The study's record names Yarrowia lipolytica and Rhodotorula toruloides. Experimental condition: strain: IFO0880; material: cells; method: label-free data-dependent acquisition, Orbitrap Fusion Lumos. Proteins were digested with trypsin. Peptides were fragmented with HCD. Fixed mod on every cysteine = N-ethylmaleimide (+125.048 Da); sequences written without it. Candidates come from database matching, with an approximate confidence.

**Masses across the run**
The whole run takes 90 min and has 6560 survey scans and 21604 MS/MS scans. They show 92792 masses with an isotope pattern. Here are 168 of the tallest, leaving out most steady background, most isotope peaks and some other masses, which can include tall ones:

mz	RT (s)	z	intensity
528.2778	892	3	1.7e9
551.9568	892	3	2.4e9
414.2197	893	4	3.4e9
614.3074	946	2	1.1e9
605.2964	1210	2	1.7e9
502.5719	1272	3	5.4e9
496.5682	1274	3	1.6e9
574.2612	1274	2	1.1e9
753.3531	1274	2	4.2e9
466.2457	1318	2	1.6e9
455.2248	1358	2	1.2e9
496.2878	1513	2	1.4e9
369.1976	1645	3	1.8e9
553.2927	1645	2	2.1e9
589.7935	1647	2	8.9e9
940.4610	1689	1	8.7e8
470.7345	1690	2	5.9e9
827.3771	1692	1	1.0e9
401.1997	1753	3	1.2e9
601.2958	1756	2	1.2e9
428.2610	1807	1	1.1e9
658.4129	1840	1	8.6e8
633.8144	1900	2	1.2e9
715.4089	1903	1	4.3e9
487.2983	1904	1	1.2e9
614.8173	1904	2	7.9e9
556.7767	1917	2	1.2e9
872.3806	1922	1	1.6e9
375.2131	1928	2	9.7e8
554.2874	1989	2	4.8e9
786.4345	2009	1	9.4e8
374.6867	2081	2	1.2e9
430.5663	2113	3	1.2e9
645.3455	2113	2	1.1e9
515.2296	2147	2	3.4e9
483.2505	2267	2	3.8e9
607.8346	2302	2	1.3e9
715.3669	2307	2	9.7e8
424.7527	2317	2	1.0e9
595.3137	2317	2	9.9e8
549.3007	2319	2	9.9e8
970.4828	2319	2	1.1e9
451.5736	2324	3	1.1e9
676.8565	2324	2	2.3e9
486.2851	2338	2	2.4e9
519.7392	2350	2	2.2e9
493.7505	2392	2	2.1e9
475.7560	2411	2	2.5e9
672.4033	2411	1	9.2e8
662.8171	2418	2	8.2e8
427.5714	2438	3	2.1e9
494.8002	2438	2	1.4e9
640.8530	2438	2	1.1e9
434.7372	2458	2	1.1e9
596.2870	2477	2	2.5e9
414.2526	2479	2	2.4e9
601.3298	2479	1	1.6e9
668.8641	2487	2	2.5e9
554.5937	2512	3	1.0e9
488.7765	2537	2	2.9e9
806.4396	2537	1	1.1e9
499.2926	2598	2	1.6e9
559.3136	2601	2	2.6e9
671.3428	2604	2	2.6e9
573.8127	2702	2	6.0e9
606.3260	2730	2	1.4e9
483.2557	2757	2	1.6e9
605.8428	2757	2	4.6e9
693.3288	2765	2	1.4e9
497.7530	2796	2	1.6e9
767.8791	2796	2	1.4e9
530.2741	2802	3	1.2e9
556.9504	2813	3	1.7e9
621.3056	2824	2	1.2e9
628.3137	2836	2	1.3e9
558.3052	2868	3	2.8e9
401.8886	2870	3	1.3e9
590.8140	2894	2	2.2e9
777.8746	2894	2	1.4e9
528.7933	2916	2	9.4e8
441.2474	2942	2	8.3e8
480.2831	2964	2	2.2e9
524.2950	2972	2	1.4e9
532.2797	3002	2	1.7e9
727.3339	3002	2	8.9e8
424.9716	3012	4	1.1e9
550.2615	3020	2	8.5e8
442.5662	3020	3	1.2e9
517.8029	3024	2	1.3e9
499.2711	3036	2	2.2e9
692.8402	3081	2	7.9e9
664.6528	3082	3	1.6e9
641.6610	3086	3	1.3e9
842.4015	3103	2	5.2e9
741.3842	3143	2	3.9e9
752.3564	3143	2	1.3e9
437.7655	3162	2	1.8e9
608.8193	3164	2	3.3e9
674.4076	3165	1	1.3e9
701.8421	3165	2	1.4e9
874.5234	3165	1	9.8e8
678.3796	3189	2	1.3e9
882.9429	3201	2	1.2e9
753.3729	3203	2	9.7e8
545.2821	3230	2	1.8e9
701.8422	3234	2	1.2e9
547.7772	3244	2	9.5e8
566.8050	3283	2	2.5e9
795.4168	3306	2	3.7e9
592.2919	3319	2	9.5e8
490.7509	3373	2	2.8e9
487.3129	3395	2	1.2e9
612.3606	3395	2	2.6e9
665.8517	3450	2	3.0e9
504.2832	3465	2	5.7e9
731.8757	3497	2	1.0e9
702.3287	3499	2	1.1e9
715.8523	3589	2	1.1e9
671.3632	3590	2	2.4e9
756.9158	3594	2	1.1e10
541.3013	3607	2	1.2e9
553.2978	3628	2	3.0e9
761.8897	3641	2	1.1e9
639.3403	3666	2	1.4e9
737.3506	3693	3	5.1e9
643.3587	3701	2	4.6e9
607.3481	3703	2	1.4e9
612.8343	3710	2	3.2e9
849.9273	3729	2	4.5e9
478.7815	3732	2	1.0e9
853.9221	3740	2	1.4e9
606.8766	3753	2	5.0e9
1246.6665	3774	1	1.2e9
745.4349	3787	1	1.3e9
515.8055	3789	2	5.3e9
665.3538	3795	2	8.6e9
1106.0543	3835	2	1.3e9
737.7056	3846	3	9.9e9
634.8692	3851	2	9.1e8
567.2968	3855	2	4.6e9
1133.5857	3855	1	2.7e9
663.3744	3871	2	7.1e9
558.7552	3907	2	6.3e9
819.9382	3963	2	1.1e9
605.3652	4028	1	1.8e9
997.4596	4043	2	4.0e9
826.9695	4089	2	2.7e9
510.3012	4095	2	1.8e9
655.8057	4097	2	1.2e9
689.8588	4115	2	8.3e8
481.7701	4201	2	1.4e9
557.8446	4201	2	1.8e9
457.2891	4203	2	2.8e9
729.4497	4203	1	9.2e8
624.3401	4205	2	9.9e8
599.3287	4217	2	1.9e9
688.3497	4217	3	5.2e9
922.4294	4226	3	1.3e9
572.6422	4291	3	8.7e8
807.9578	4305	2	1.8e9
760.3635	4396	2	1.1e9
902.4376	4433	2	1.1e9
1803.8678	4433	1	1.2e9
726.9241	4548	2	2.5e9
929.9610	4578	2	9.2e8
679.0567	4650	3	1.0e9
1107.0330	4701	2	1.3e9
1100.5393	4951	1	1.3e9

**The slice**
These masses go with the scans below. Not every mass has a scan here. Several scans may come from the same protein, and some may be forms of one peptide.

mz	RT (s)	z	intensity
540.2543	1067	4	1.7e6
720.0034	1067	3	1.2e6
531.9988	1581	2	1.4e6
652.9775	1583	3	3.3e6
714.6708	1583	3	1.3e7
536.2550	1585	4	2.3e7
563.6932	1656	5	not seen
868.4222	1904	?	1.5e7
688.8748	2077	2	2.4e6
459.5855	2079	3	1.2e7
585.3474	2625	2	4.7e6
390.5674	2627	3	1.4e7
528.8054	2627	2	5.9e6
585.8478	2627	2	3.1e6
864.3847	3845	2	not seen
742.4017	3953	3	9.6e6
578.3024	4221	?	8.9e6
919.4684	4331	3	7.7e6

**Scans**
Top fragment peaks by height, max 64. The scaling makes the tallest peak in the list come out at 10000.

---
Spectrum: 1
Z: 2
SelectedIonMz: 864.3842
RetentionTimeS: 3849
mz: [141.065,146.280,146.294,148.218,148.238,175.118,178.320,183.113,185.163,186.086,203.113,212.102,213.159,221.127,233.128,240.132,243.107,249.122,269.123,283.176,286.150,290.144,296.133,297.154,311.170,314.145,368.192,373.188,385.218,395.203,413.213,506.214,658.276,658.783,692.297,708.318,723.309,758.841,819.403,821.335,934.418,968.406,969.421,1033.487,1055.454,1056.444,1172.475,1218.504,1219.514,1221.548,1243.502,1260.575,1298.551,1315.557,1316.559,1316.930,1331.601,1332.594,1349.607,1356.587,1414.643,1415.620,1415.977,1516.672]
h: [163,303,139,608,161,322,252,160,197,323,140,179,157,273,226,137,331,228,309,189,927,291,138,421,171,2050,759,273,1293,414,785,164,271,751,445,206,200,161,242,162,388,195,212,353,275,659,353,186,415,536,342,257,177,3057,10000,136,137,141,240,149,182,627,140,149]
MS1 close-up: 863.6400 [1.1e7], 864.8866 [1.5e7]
Peptide matches:
1) GAGGAVPYSFEWSEDR: 99%
Protein: Uncharacterized protein (AAT19DRAFT_9753, A0A2T0A0T6)
Peaks accounted for: y1 +R at 175.12, y2 +D at 290.14, y4 +SE at 506.21, y5 +W at 692.30, y6 +E at 821.34, y7 +F at 968.41, y9 +YS at 1218.50, y10 +P at 1315.56, y10²⁺ at 658.28, b3 +GAG at 186.09, b4 +G at 243.11, b5 +A at 314.15, b6 +V at 413.21, b5-H2O at 296.13, b6-H2O at 395.20, a5 at 286.15, a6 at 385.22

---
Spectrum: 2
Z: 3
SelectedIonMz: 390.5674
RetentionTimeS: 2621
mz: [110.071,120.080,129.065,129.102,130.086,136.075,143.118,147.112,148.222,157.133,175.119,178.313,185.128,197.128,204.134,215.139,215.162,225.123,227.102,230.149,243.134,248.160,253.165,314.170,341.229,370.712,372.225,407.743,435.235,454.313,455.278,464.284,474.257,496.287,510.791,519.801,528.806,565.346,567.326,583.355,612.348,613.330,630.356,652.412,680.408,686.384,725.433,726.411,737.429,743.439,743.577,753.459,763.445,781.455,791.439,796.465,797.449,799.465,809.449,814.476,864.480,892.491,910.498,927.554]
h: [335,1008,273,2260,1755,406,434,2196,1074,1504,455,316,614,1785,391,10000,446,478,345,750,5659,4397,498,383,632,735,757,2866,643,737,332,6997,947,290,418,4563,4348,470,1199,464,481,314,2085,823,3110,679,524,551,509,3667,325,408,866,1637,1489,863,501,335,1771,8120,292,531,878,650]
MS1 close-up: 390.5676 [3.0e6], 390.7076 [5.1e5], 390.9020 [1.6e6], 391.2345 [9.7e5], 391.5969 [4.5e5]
Peptide matches:
1) IELAIRPETK: 99%
Protein: cystathionine gamma-lyase (AAT19DRAFT_9499, A0A2T0A2E2)
Peaks accounted for: y1 +K at 147.11, y2 +T at 248.16, y4 +PE at 474.26, y5 +R at 630.36, y6 +I at 743.44, y6²⁺ at 372.23, y7 +A at 814.48, y7²⁺ at 407.74, y8 +L at 927.55, y8²⁺ at 464.28, y9²⁺ +E at 528.81, b2 +IE at 243.13, y1-H2O at 129.10, y1-NH3 at 130.09, y2-H2O at 230.15, y5-H2O at 612.35, y5-NH3 at 613.33, y6-H2O at 725.43, y6-NH3 at 726.41, y7-H2O at 796.47, y7-NH3 at 797.45, y8-H2O²⁺ at 455.28, y9-H2O²⁺ at 519.80, b2-H2O at 225.12, a2 at 215.14, int LA-CO at 157.13, int LA at 185.13, int PE at 227.10, int ELA at 314.17, int AIR at 341.23, int LAIR at 454.31, int IRPE at 496.29

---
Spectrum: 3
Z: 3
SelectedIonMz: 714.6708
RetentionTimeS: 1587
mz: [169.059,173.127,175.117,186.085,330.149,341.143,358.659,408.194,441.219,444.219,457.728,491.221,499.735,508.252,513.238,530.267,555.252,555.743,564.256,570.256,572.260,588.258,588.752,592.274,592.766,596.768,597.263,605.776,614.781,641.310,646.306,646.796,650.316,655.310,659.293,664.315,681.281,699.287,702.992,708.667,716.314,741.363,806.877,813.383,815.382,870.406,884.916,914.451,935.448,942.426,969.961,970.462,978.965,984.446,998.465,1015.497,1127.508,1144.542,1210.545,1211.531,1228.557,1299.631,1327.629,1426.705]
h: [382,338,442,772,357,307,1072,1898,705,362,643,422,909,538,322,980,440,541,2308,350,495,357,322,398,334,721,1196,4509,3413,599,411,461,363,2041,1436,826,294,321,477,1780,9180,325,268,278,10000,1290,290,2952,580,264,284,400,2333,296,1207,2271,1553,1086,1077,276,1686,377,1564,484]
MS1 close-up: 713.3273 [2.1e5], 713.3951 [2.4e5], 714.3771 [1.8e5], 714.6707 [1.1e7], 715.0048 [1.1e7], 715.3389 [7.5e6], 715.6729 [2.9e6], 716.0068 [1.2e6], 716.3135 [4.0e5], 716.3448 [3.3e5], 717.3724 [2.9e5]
Peptide matches:
1) ANSTRPNEQETVVGSMHER: 99%
Protein: Uncharacterized protein (AAT19DRAFT_9753, A0A2T0A0T6)
Peaks accounted for: y1 +R at 175.12, y3 +HE at 441.22, y4 +M at 572.26, y5 +S at 659.29, y5²⁺ at 330.15, y6 +G at 716.31, y6²⁺ at 358.66, y7 +V at 815.38, y7²⁺ at 408.19, y8 +V at 914.45, y8²⁺ at 457.73, y9 +T at 1015.50, y9²⁺ at 508.25, y10 +E at 1144.54, y14²⁺ at 806.88, y15²⁺ +R at 884.92, y16²⁺ +T at 935.45, y17²⁺ +S at 978.97, b2 +AN at 186.09, b5 +STR at 530.27, b7 +PN at 741.36, b8 +E at 870.41, b9 +Q at 998.47, b9²⁺ at 499.74, b10 +E at 1127.51, b10²⁺ at 564.26, b11 +T at 1228.56, b11²⁺ at 614.78, b12 +V at 1327.63, b12²⁺ at 664.32, b13 +V at 1426.71, b18²⁺ at 984.45, y6-NH3 at 699.29, y17-H2O²⁺ at 969.96, b2-NH3 at 169.06, b5-NH3 at 513.24, b9-NH3²⁺ at 491.22, b10-H2O²⁺ at 555.25, b10-NH3²⁺ at 555.74, b11-H2O at 1210.55, b11-NH3 at 1211.53, b11-H2O²⁺ at 605.78, b12-H2O²⁺ at 655.31, a12 at 1299.63, precursor-H2O³⁺ at 708.67, int PNE at 341.14, y17-H2O²⁺+i at 970.46

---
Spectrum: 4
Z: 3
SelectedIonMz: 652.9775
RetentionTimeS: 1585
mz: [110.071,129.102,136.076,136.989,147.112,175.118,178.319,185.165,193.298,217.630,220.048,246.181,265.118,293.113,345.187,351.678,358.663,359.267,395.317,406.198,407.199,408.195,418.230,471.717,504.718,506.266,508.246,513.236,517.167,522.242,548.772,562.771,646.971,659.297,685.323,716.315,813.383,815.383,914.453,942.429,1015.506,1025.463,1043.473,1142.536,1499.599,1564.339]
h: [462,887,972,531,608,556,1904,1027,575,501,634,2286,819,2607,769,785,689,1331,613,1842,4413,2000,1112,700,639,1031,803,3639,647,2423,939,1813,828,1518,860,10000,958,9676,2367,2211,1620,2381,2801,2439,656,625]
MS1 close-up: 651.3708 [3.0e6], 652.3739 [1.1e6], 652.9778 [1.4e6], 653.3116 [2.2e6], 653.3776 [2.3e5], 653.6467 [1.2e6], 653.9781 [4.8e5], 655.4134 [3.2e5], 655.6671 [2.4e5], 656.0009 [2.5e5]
Relative to scan 3, the neutral mass is about 185.08 Da lighter. The two peak together, so the shorter may have broken off the longer in the ion source. The peaks in common include scan 3's y5, y6, y6²⁺, y7, y7²⁺, y8, y9 and y9²⁺. Moved by the same mass, divided by the ion's charge: scan 3's b5 to 345.19 (b3 here), b8 to 685.32 (b6 here), b9 to 813.38 (b7 here), b9²⁺ to 407.20 (b7²⁺ here), b10 to 942.43 (b8 here).
Peptide matches:
1) STRPNEQETVVGSMHER: 99%
Protein: Uncharacterized protein (AAT19DRAFT_9753, A0A2T0A0T6)
Peaks accounted for: y1 +R at 175.12, y5 at 659.30, y6 +G at 716.32, y6²⁺ at 358.66, y7 +V at 815.38, y7²⁺ at 408.20, y8 +V at 914.45, y9 +T at 1015.51, y9²⁺ at 508.25, b3 +STR at 345.19, b6 +PNE at 685.32, b7 +Q at 813.38, b7²⁺ at 407.20, b8 +E at 942.43, b8²⁺ at 471.72, b9 +T at 1043.47, b9²⁺ at 522.24, b10 +V at 1142.54, b9-H2O at 1025.46, b9-H2O²⁺ at 513.24, b10-H2O²⁺ at 562.77, precursor-H2O³⁺ at 646.97, imm H at 110.07

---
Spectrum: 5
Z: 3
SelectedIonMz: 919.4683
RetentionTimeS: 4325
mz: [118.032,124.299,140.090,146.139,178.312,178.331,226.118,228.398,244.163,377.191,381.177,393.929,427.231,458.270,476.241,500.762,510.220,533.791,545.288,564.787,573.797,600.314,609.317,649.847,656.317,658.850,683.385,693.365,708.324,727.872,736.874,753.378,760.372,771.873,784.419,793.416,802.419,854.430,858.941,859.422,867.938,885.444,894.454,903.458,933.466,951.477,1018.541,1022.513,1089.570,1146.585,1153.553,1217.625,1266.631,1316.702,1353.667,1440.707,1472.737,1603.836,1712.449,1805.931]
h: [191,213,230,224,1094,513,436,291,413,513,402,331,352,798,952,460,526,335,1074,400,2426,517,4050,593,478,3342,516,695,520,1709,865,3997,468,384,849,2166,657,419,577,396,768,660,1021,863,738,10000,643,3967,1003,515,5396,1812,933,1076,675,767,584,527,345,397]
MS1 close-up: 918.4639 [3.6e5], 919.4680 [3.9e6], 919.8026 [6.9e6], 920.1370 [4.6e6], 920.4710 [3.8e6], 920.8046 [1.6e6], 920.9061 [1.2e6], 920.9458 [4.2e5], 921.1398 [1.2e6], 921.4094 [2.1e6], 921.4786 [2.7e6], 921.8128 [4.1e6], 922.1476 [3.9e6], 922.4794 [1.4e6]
Peptide matches:
1) RVTTPQTSFAGAVSSIMAPTPPGEEPK: 99%
Protein: BY PROTMAP: gi|472580749|gb|EMS18527.1| AMP-activated protein kinase beta subunit [Rhodosporidium toruloides NP11] gi|647402975|emb|CDR49163.1| RHTO0S23e02014g1_1 [Rhodosporidium toruloides] (FGENESH: predicted gene_1.14, A0A0K3C5N9)
Peaks accounted for: y2 +PK at 244.16, y6 at 656.32, y7 +P at 753.38, y7²⁺ at 377.19, y8 +T at 854.43, y9 +P at 951.48, y9²⁺ at 476.24, y10 +A at 1022.51, y11 +M at 1153.55, y12 +I at 1266.63, y13 +S at 1353.67, y14 +S at 1440.71, b4 at 458.27, b6 +PQ at 683.39, b7 +T at 784.42, b9 +SF at 1018.54, b10 +A at 1089.57, b10²⁺ at 545.29, b11 +G at 1146.59, b11²⁺ at 573.80, b12 +A at 1217.63, b12²⁺ at 609.32, b13 +V at 1316.70, b13²⁺ at 658.85, b16 +SSI at 1603.84, b16²⁺ at 802.42, b17²⁺ +M at 867.94, b18 +A at 1805.93, b18²⁺ at 903.46, y9-H2O at 933.47, b8-H2O²⁺ at 427.23, b9-H2O²⁺ at 500.76, b11-H2O²⁺ at 564.79, b12-H2O²⁺ at 600.31, b13-H2O²⁺ at 649.85, b14-H2O²⁺ at 693.37, b15-H2O at 1472.74, b15-H2O²⁺ at 736.87, b16-H2O²⁺ at 793.42, b17-H2O²⁺ at 858.94, b17-NH3²⁺ at 859.42, b18-H2O²⁺ at 894.45, int PQ at 226.12, int PPGE at 381.18, int PPGEE at 510.22

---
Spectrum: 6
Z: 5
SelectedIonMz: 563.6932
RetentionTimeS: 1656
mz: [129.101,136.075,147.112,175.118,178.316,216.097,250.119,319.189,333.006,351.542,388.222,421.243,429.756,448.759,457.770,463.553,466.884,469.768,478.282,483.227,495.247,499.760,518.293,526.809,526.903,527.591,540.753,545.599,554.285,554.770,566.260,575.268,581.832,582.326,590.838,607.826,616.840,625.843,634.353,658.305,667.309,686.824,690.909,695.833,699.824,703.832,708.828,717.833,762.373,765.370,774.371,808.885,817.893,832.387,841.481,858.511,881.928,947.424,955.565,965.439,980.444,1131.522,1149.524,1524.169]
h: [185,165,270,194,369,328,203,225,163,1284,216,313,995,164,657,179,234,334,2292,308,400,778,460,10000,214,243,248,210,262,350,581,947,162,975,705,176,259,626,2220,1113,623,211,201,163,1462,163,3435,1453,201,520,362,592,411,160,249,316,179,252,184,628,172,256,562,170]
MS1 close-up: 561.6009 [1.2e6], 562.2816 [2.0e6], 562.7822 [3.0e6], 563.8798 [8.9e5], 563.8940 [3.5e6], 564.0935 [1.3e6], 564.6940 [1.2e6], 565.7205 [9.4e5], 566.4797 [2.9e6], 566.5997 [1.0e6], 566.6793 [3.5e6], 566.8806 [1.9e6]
Peptide matches:
1) SSSISHHTQPSPSTLSQPPPPVRHPR: 90%
Protein: BY PROTMAP: gi|472580749|gb|EMS18527.1| AMP-activated protein kinase beta subunit [Rhodosporidium toruloides NP11] gi|647402975|emb|CDR49163.1| RHTO0S23e02014g1_1 [Rhodosporidium toruloides] (FGENESH: predicted gene_1.14, A0A0K3C5N9)
Peaks accounted for: y1 +R at 175.12, y7 at 858.51, y7²⁺ at 429.76, y8 +P at 955.57, y8²⁺ at 478.28, y8³⁺ at 319.19, y9²⁺ +P at 526.81, y9³⁺ at 351.54, y10²⁺ +Q at 590.84, y11²⁺ +S at 634.35, b9 at 965.44, b9²⁺ at 483.23, b11 +PS at 1149.52, b11²⁺ at 575.27, b13²⁺ +PS at 667.31, b14²⁺ +T at 717.83, b15²⁺ +L at 774.37, b16²⁺ +S at 817.89, b16³⁺ at 545.60, b17²⁺ +Q at 881.93, y7-NH3 at 841.48, y7-NH3²⁺ at 421.24, y8-NH3²⁺ at 469.77, y9-NH3²⁺ at 518.29, y10-NH3²⁺ at 582.33, y11-NH3²⁺ at 625.84, b9-H2O at 947.42, b11-H2O at 1131.52, b11-H2O²⁺ at 566.26, b13-H2O²⁺ at 658.31, b14-H2O²⁺ at 708.83, b15-H2O²⁺ at 765.37, b16-H2O²⁺ at 808.89, int SQ at 216.10

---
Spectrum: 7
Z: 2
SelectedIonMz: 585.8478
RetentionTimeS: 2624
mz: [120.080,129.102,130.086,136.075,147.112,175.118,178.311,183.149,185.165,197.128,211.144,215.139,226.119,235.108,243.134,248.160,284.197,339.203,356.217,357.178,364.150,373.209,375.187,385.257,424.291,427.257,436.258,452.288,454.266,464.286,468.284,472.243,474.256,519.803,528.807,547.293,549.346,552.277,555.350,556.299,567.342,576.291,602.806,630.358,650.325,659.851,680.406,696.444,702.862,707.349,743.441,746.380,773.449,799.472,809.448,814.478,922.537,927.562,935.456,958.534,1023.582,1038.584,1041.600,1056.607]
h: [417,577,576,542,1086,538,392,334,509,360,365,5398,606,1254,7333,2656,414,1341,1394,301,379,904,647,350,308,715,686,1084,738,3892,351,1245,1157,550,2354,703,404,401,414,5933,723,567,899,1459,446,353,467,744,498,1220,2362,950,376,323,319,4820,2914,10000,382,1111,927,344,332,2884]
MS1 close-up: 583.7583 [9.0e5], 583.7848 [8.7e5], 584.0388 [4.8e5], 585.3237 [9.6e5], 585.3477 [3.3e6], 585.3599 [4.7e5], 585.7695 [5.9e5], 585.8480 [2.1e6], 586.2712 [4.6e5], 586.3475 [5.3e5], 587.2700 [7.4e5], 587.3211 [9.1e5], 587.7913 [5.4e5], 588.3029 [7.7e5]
Peptide matches:
1) IELAIRPETK as its M+1 isotope: 99%
Protein: cystathionine gamma-lyase (AAT19DRAFT_9499, A0A2T0A2E2)
Peaks accounted for: y1 +K at 147.11, y2 +T at 248.16, y4 +PE at 474.26, y5 +R at 630.36, y6 +I at 743.44, y7 +A at 814.48, y8 +L at 927.56, y8²⁺ at 464.29, y9 +E at 1056.61, y9²⁺ at 528.81, b2 +IE at 243.13, b3 +L at 356.22, b4 +A at 427.26, b6 +IR at 696.44, b8 +PE at 922.54, b9 +T at 1023.58, y1-H2O at 129.10, y1-NH3 at 130.09, y9-H2O²⁺ at 519.80, a2 at 215.14

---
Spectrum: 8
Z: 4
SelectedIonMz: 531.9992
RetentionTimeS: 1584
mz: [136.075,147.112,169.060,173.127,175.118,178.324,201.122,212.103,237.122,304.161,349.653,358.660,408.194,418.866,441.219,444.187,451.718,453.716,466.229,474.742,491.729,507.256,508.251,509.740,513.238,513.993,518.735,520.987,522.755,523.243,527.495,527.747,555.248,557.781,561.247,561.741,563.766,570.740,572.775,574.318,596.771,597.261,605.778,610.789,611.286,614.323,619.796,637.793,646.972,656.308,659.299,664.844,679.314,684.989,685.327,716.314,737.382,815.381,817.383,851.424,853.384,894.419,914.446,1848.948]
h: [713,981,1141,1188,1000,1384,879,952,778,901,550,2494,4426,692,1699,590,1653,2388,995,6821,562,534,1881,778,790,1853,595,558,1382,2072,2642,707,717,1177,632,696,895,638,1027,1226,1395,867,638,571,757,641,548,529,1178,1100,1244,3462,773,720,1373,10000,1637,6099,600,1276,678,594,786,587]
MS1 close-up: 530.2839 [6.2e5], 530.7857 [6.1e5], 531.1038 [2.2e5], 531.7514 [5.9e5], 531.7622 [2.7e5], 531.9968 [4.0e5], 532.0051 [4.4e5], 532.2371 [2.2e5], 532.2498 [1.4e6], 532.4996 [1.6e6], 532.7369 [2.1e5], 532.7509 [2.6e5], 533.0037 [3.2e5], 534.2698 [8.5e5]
Against scan 3, this peptide measures about 17.02 Da lighter. Shared peaks include scan 3's y3, y5, y6, y6²⁺, y7, y7²⁺, y8 and y9²⁺. Moved by the same mass: scan 3's b2 to 169.06, b5 to 513.24, b8 to 853.38.
Peptide matches:
1) AN(-nh3)STRPNEQETVVGSMHER: 60%
2) ANSTRPN(-nh3)EQETVVGSMHER: 10%
3) another sequence or form: 30%
The peaks do not settle the modification site.
Protein: Uncharacterized protein (AAT19DRAFT_9753, A0A2T0A0T6), if the peptide is right
Peaks accounted for, taking the likeliest candidate: y1 +R at 175.12, y2 +E at 304.16, y3 +H at 441.22, y5 +SM at 659.30, y6 +G at 716.31, y6²⁺ at 358.66, y7 +V at 815.38, y7²⁺ at 408.19, y8 +V at 914.45, y9²⁺ +T at 508.25, y10²⁺ +E at 572.78, b2 +AN(-nh3) at 169.06, b5 +STR at 513.24, b8 +PNE at 853.38, y6-H2O²⁺ at 349.65, y10-H2O²⁺ at 563.77, b11-H2O²⁺ at 597.26, precursor-H2O⁴⁺ at 527.50, precursor-NH3⁴⁺ at 527.75, int TV-CO at 173.13, int TV at 201.12, int PN at 212.10

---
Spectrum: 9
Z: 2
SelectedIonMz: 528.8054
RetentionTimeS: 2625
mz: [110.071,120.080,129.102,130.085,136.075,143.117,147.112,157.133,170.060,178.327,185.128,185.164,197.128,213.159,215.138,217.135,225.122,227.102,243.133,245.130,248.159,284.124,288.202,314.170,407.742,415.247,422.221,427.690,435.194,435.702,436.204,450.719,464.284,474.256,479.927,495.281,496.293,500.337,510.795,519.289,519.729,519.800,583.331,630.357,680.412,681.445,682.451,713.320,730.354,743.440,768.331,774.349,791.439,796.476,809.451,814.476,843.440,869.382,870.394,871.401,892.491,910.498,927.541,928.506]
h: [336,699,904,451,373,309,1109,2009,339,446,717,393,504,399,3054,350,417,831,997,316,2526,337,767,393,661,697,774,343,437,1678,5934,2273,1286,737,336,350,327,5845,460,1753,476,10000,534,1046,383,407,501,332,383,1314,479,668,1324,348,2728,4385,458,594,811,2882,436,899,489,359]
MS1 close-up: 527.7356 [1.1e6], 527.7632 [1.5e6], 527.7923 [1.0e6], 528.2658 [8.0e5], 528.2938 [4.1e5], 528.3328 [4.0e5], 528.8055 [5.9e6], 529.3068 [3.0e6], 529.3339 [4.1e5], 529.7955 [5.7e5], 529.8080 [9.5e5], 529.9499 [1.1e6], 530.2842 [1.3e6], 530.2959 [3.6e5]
Compared with scan 2, the neutral mass is about 113.08 Da lighter. The two peak together, so the shorter may have broken off the longer in the ion source. Recurring here: that scan's y1, y2, y4, y5, y6, y7, y7²⁺ and y8²⁺.
Peptide matches:
1) ELAIRPETK: 99%
Protein: cystathionine gamma-lyase (AAT19DRAFT_9499, A0A2T0A2E2)
Peaks accounted for: y1 +K at 147.11, y2 +T at 248.16, y4 +PE at 474.26, y5 +R at 630.36, y6 +I at 743.44, y7 +A at 814.48, y7²⁺ at 407.74, y8²⁺ +L at 464.28, b2 +EL at 243.13, b3 +A at 314.17, b6 +IRP at 680.41, b7 +E at 809.45, b8 +T at 910.50, y1-H2O at 129.10, y1-NH3 at 130.09, b2-H2O at 225.12, b7-H2O at 791.44, b8-H2O at 892.49, a2 at 215.14, precursor-H2O²⁺ at 519.80, int LA-CO at 157.13, int LA at 185.13, int PE at 227.10

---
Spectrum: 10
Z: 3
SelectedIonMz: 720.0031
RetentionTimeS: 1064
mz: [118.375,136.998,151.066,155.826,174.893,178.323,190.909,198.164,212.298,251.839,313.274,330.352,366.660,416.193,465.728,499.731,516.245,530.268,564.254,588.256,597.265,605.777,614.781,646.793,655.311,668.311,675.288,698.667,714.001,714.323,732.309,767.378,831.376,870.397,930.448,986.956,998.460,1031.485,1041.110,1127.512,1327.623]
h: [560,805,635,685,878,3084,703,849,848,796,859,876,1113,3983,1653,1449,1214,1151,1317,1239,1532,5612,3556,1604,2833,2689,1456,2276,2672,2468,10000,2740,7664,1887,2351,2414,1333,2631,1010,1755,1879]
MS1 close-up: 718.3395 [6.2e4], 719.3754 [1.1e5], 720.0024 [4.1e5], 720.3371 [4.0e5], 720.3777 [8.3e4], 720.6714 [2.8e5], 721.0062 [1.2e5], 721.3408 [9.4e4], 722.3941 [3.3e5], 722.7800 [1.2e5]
Relative to scan 3, this peptide measures about 16.00 Da heavier. Recurring here: that scan's b5, b8, b9, b9²⁺, b10, b10²⁺, b11²⁺ and b12. Moved by the same mass, divided by the ion's charge: that scan's y4 to 588.26, y5 to 675.29, y6 to 732.31, y6²⁺ to 366.66, y7 to 831.38.
Peptide matches:
1) ANSTRPNEQETVVGSM(ox)HER: 99%
Protein: Uncharacterized protein (AAT19DRAFT_9753, A0A2T0A0T6)
Peaks accounted for: y4 at 588.26, y5 +S at 675.29, y6 +G at 732.31, y6²⁺ at 366.66, y7 +V at 831.38, y7²⁺ at 416.19, y8 +V at 930.45, y8²⁺ at 465.73, y9 +T at 1031.49, y9²⁺ at 516.25, y17²⁺ at 986.96, b5 at 530.27, b8 +PNE at 870.40, b9 +Q at 998.46, b9²⁺ at 499.73, b10 +E at 1127.51, b10²⁺ at 564.25, b11²⁺ +T at 614.78, b12 +V at 1327.62, y6-CH4SO at 668.31, y7-CH4SO at 767.38, b11-H2O²⁺ at 605.78, b12-H2O²⁺ at 655.31, precursor-CH4SO³⁺ at 698.67, precursor-H2O³⁺ at 714.00, precursor-NH3³⁺ at 714.32

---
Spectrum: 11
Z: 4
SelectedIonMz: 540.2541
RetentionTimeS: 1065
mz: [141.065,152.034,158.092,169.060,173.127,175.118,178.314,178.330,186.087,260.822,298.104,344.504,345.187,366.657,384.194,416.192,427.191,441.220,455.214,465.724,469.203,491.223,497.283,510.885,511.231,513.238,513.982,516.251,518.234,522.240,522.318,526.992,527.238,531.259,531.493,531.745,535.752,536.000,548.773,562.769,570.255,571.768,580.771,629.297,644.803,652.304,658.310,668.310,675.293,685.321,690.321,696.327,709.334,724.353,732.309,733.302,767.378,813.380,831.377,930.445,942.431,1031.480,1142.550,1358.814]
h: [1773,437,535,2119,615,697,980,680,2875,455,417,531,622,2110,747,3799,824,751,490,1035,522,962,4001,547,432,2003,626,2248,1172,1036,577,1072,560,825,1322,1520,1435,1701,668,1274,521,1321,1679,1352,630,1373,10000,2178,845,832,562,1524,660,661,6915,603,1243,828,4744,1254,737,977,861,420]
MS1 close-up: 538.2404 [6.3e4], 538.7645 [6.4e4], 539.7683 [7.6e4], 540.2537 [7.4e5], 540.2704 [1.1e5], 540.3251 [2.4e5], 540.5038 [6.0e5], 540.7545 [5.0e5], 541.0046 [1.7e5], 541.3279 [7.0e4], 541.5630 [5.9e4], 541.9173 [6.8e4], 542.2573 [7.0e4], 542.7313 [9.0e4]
Same neutral mass as scan 10, in a different charge state and at about the same time. Recurring here: that scan's y5, y6, y6²⁺, y7, y7²⁺, y8, y8²⁺ and y9²⁺.
Peptide matches:
1) ANSTRPNEQETVVGSM(ox)HER: 99%
Protein: Uncharacterized protein (AAT19DRAFT_9753, A0A2T0A0T6)
Peaks accounted for: y1 +R at 175.12, y3 +HE at 441.22, y5 +SM(ox) at 675.29, y6 +G at 732.31, y6²⁺ at 366.66, y7 +V at 831.38, y7²⁺ at 416.19, y8 +V at 930.45, y8²⁺ at 465.72, y9²⁺ +T at 516.25, y9³⁺ at 344.50, y10²⁺ +E at 580.77, y11²⁺ +Q at 644.80, y13³⁺ +NE at 511.23, y16³⁺ +TRP at 629.30, y17³⁺ +S at 658.31, y18³⁺ +N at 696.33, b2 +AN at 186.09, y6-CH4SO at 668.31, y7-CH4SO at 767.38, y7-CH4SO²⁺ at 384.19, y10-CH4SO²⁺ at 548.77, y10-H2O²⁺ at 571.77, b2-NH3 at 169.06, b5-NH3 at 513.24, b8-NH3²⁺ at 427.19, b9-NH3²⁺ at 491.22, a2 at 158.09, precursor-H2O⁴⁺ at 535.75, precursor-NH3⁴⁺ at 536.00, int STR at 345.19, int PNEQ at 469.20

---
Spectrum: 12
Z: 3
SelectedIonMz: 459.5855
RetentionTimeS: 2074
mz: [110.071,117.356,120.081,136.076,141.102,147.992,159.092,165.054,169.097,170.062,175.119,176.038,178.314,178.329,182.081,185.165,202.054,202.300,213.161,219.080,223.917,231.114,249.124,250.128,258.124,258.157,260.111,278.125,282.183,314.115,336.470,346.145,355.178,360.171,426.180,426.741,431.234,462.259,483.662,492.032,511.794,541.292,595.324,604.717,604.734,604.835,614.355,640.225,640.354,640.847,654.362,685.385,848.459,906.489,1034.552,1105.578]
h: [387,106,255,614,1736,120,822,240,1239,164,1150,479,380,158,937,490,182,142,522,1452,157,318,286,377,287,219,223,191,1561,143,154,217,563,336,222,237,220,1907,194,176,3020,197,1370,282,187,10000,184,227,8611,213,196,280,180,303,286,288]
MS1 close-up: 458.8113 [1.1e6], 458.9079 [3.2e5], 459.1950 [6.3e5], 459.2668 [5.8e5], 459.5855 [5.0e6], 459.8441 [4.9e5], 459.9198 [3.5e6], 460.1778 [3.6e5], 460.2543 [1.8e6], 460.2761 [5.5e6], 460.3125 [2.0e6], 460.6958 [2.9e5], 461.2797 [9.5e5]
Peptide matches:
1) PAWVATRPPPER: 99%
Protein: BY PROTMAP: gi|472585839|gb|EMS23381.1| R3H domain containing protein [Rhodosporidium toruloides NP11] gi|647395767|emb|CDR37452.1| RHTO0S02e15038g1_1 [Rhodosporidium toruloides] (FGENESH: predicted gene_5.44, A0A0K3CCJ3)
Peaks accounted for: y1 +R at 175.12, y5 at 595.32, y7²⁺ +TR at 426.74, y8²⁺ +A at 462.26, y9²⁺ +V at 511.79, y10²⁺ +W at 604.84, y11²⁺ +A at 640.35, b2 +PA at 169.10, b3 +W at 355.18, y8-NH3 at 906.49, a2 at 141.10, int AW at 258.12, int TR at 258.16, imm W at 159.09

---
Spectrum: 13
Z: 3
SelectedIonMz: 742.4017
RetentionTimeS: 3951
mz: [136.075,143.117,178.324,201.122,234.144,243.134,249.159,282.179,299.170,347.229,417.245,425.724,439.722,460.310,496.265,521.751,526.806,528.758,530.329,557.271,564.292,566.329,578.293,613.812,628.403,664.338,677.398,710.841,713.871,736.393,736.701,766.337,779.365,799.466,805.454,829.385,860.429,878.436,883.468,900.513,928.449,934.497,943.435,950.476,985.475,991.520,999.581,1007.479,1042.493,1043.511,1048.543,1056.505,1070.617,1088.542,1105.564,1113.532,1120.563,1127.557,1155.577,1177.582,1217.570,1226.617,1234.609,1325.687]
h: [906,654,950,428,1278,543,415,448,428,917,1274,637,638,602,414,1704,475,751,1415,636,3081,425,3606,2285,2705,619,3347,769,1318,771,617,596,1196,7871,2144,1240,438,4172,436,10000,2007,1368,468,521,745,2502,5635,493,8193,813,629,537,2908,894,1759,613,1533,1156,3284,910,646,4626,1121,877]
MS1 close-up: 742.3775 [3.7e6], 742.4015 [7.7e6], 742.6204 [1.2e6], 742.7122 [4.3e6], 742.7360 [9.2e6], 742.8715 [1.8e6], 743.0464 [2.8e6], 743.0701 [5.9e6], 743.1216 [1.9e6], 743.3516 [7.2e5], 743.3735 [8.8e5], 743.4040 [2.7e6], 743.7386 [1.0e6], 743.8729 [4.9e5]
Peptide matches:
1) YIGGHSDVVGGLAVTGNPALLSK: 99%
Protein: cystathionine gamma-lyase (AAT19DRAFT_9499, A0A2T0A2E2)
Peaks accounted for: y2 +SK at 234.14, y3 +L at 347.23, y4 +L at 460.31, y6 +PA at 628.40, y8 +GN at 799.47, y9 +T at 900.51, y10 +V at 999.58, y11 +A at 1070.62, b8 at 829.39, b9 +V at 928.45, b10 +G at 985.48, b11 +G at 1042.49, b11²⁺ at 521.75, b12 +L at 1155.58, b12²⁺ at 578.29, b13 +A at 1226.62, b13²⁺ at 613.81, b14 +V at 1325.69, b15²⁺ +T at 713.87, y11-H2O²⁺ at 526.81, a2 at 249.16, precursor-H2O³⁺ at 736.39, int VT at 201.12, int PAL at 282.18, int GGLA at 299.17, imm Y at 136.08

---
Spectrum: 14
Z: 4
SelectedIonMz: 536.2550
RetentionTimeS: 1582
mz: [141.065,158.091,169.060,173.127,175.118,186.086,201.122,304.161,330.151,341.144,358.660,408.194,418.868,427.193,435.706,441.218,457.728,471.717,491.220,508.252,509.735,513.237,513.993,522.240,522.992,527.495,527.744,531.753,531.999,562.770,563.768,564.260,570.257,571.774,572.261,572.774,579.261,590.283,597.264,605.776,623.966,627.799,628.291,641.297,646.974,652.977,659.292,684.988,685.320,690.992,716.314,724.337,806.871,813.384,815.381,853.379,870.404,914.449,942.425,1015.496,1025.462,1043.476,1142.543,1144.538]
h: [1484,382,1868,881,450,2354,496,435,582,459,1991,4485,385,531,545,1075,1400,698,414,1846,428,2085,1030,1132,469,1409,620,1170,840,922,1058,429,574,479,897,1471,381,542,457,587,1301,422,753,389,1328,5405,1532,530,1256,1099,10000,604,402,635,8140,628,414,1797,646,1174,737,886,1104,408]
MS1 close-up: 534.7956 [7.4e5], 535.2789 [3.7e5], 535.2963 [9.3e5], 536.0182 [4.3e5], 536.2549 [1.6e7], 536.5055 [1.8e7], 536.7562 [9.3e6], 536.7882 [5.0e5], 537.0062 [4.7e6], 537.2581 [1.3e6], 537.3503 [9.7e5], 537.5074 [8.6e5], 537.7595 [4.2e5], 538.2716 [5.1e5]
The same neutral mass as scan 3, at another charge and at about the same time. The peaks in common include scan 3's y7, y7²⁺, y8, y8²⁺, y9, y9²⁺, y10 and y14²⁺.
Peptide matches:
1) ANSTRPNEQETVVGSMHER: 99%
Protein: Uncharacterized protein (AAT19DRAFT_9753, A0A2T0A0T6)
Peaks accounted for: y1 +R at 175.12, y2 +E at 304.16, y3 +H at 441.22, y4 +M at 572.26, y5 +S at 659.29, y5²⁺ at 330.15, y6 +G at 716.31, y6²⁺ at 358.66, y7 +V at 815.38, y7²⁺ at 408.19, y8 +V at 914.45, y8²⁺ at 457.73, y9 +T at 1015.50, y9²⁺ at 508.25, y10 +E at 1144.54, y10²⁺ at 572.77, y14²⁺ at 806.87, y15³⁺ +R at 590.28, y16³⁺ +T at 623.97, y17³⁺ +S at 652.98, y18³⁺ +N at 690.99, b2 +AN at 186.09, b8 at 870.40, b8²⁺ at 435.71, b10²⁺ +QE at 564.26, y10-H2O²⁺ at 563.77, y11-H2O²⁺ at 627.80, y11-NH3²⁺ at 628.29, b2-NH3 at 169.06, b5-NH3 at 513.24, b7-NH3 at 724.34, b8-NH3 at 853.38, b8-NH3²⁺ at 427.19, b9-NH3²⁺ at 491.22, b11-H2O²⁺ at 605.78, a2 at 158.09, precursor-H2O⁴⁺ at 531.75, precursor-NH3⁴⁺ at 532.00, int TV-CO at 173.13, int TV at 201.12, int PNE at 341.14

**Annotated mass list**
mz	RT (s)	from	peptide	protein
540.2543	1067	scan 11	ANSTRPNEQETVVGSM(ox)HER	Uncharacterized protein (A0A2T0A0T6)
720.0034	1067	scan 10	ANSTRPNEQETVVGSM(ox)HER	Uncharacterized protein (A0A2T0A0T6)
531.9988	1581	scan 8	AN(-nh3)STRPNEQETVVGSMHER (uncertain)	Uncharacterized protein (A0A2T0A0T6), if the peptide is right
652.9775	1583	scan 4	STRPNEQETVVGSMHER	Uncharacterized protein (A0A2T0A0T6)
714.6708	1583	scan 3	ANSTRPNEQETVVGSMHER	Uncharacterized protein (A0A2T0A0T6)
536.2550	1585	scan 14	ANSTRPNEQETVVGSMHER	Uncharacterized protein (A0A2T0A0T6)
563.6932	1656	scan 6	SSSISHHTQPSPSTLSQPPPPVRHPR	BY PROTMAP: gi|472580749|gb|EMS18527.1| AMP-activated protein kinase beta subunit [Rhodosporidium toruloides NP11] gi|647402975|emb|CDR49163.1| RHTO0S23e02014g1_1 [Rhodosporidium toruloides] (A0A0K3C5N9)
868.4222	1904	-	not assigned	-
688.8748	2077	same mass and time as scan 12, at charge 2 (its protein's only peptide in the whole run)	PAWVATRPPPER	BY PROTMAP: gi|472585839|gb|EMS23381.1| R3H domain containing protein [Rhodosporidium toruloides NP11] gi|647395767|emb|CDR37452.1| RHTO0S02e15038g1_1 [Rhodosporidium toruloides] (A0A0K3CCJ3) (rests on one peptide)
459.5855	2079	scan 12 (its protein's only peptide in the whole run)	PAWVATRPPPER	BY PROTMAP: gi|472585839|gb|EMS23381.1| R3H domain containing protein [Rhodosporidium toruloides NP11] gi|647395767|emb|CDR37452.1| RHTO0S02e15038g1_1 [Rhodosporidium toruloides] (A0A0K3CCJ3) (rests on one peptide)
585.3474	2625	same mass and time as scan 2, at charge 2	IELAIRPETK	cystathionine gamma-lyase (A0A2T0A2E2)
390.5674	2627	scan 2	IELAIRPETK	cystathionine gamma-lyase (A0A2T0A2E2)
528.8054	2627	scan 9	ELAIRPETK	cystathionine gamma-lyase (A0A2T0A2E2)
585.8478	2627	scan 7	IELAIRPETK as its M+1 isotope	cystathionine gamma-lyase (A0A2T0A2E2)
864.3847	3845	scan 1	GAGGAVPYSFEWSEDR	Uncharacterized protein (A0A2T0A0T6)
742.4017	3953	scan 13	YIGGHSDVVGGLAVTGNPALLSK	cystathionine gamma-lyase (A0A2T0A2E2)
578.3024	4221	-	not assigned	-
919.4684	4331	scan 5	RVTTPQTSFAGAVSSIMAPTPPGEEPK	BY PROTMAP: gi|472580749|gb|EMS18527.1| AMP-activated protein kinase beta subunit [Rhodosporidium toruloides NP11] gi|647402975|emb|CDR49163.1| RHTO0S23e02014g1_1 [Rhodosporidium toruloides] (A0A0K3C5N9)

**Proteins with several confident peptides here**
- Scans 1, 3, 4, 10, 11 and 14: 3 peptides of Uncharacterized protein (AAT19DRAFT_9753, A0A2T0A0T6). These scans cover residues 88-106 and 244-259 of its 266 residues. Scan 8 may belong here too.
- Scans 2, 7, 9 and 13: 3 peptides of cystathionine gamma-lyase (AAT19DRAFT_9499, A0A2T0A2E2). These scans cover residues 191-200 and 260-282 of its 485 residues.
- Scans 5 and 6: 2 peptides of BY PROTMAP: gi|472580749|gb|EMS18527.1| AMP-activated protein kinase beta subunit [Rhodosporidium toruloides NP11] gi|647402975|emb|CDR49163.1| RHTO0S23e02014g1_1 [Rhodosporidium toruloides] (FGENESH: predicted gene_1.14, A0A0K3C5N9). These scans cover residues 78-103 and 346-372 of its 799 residues.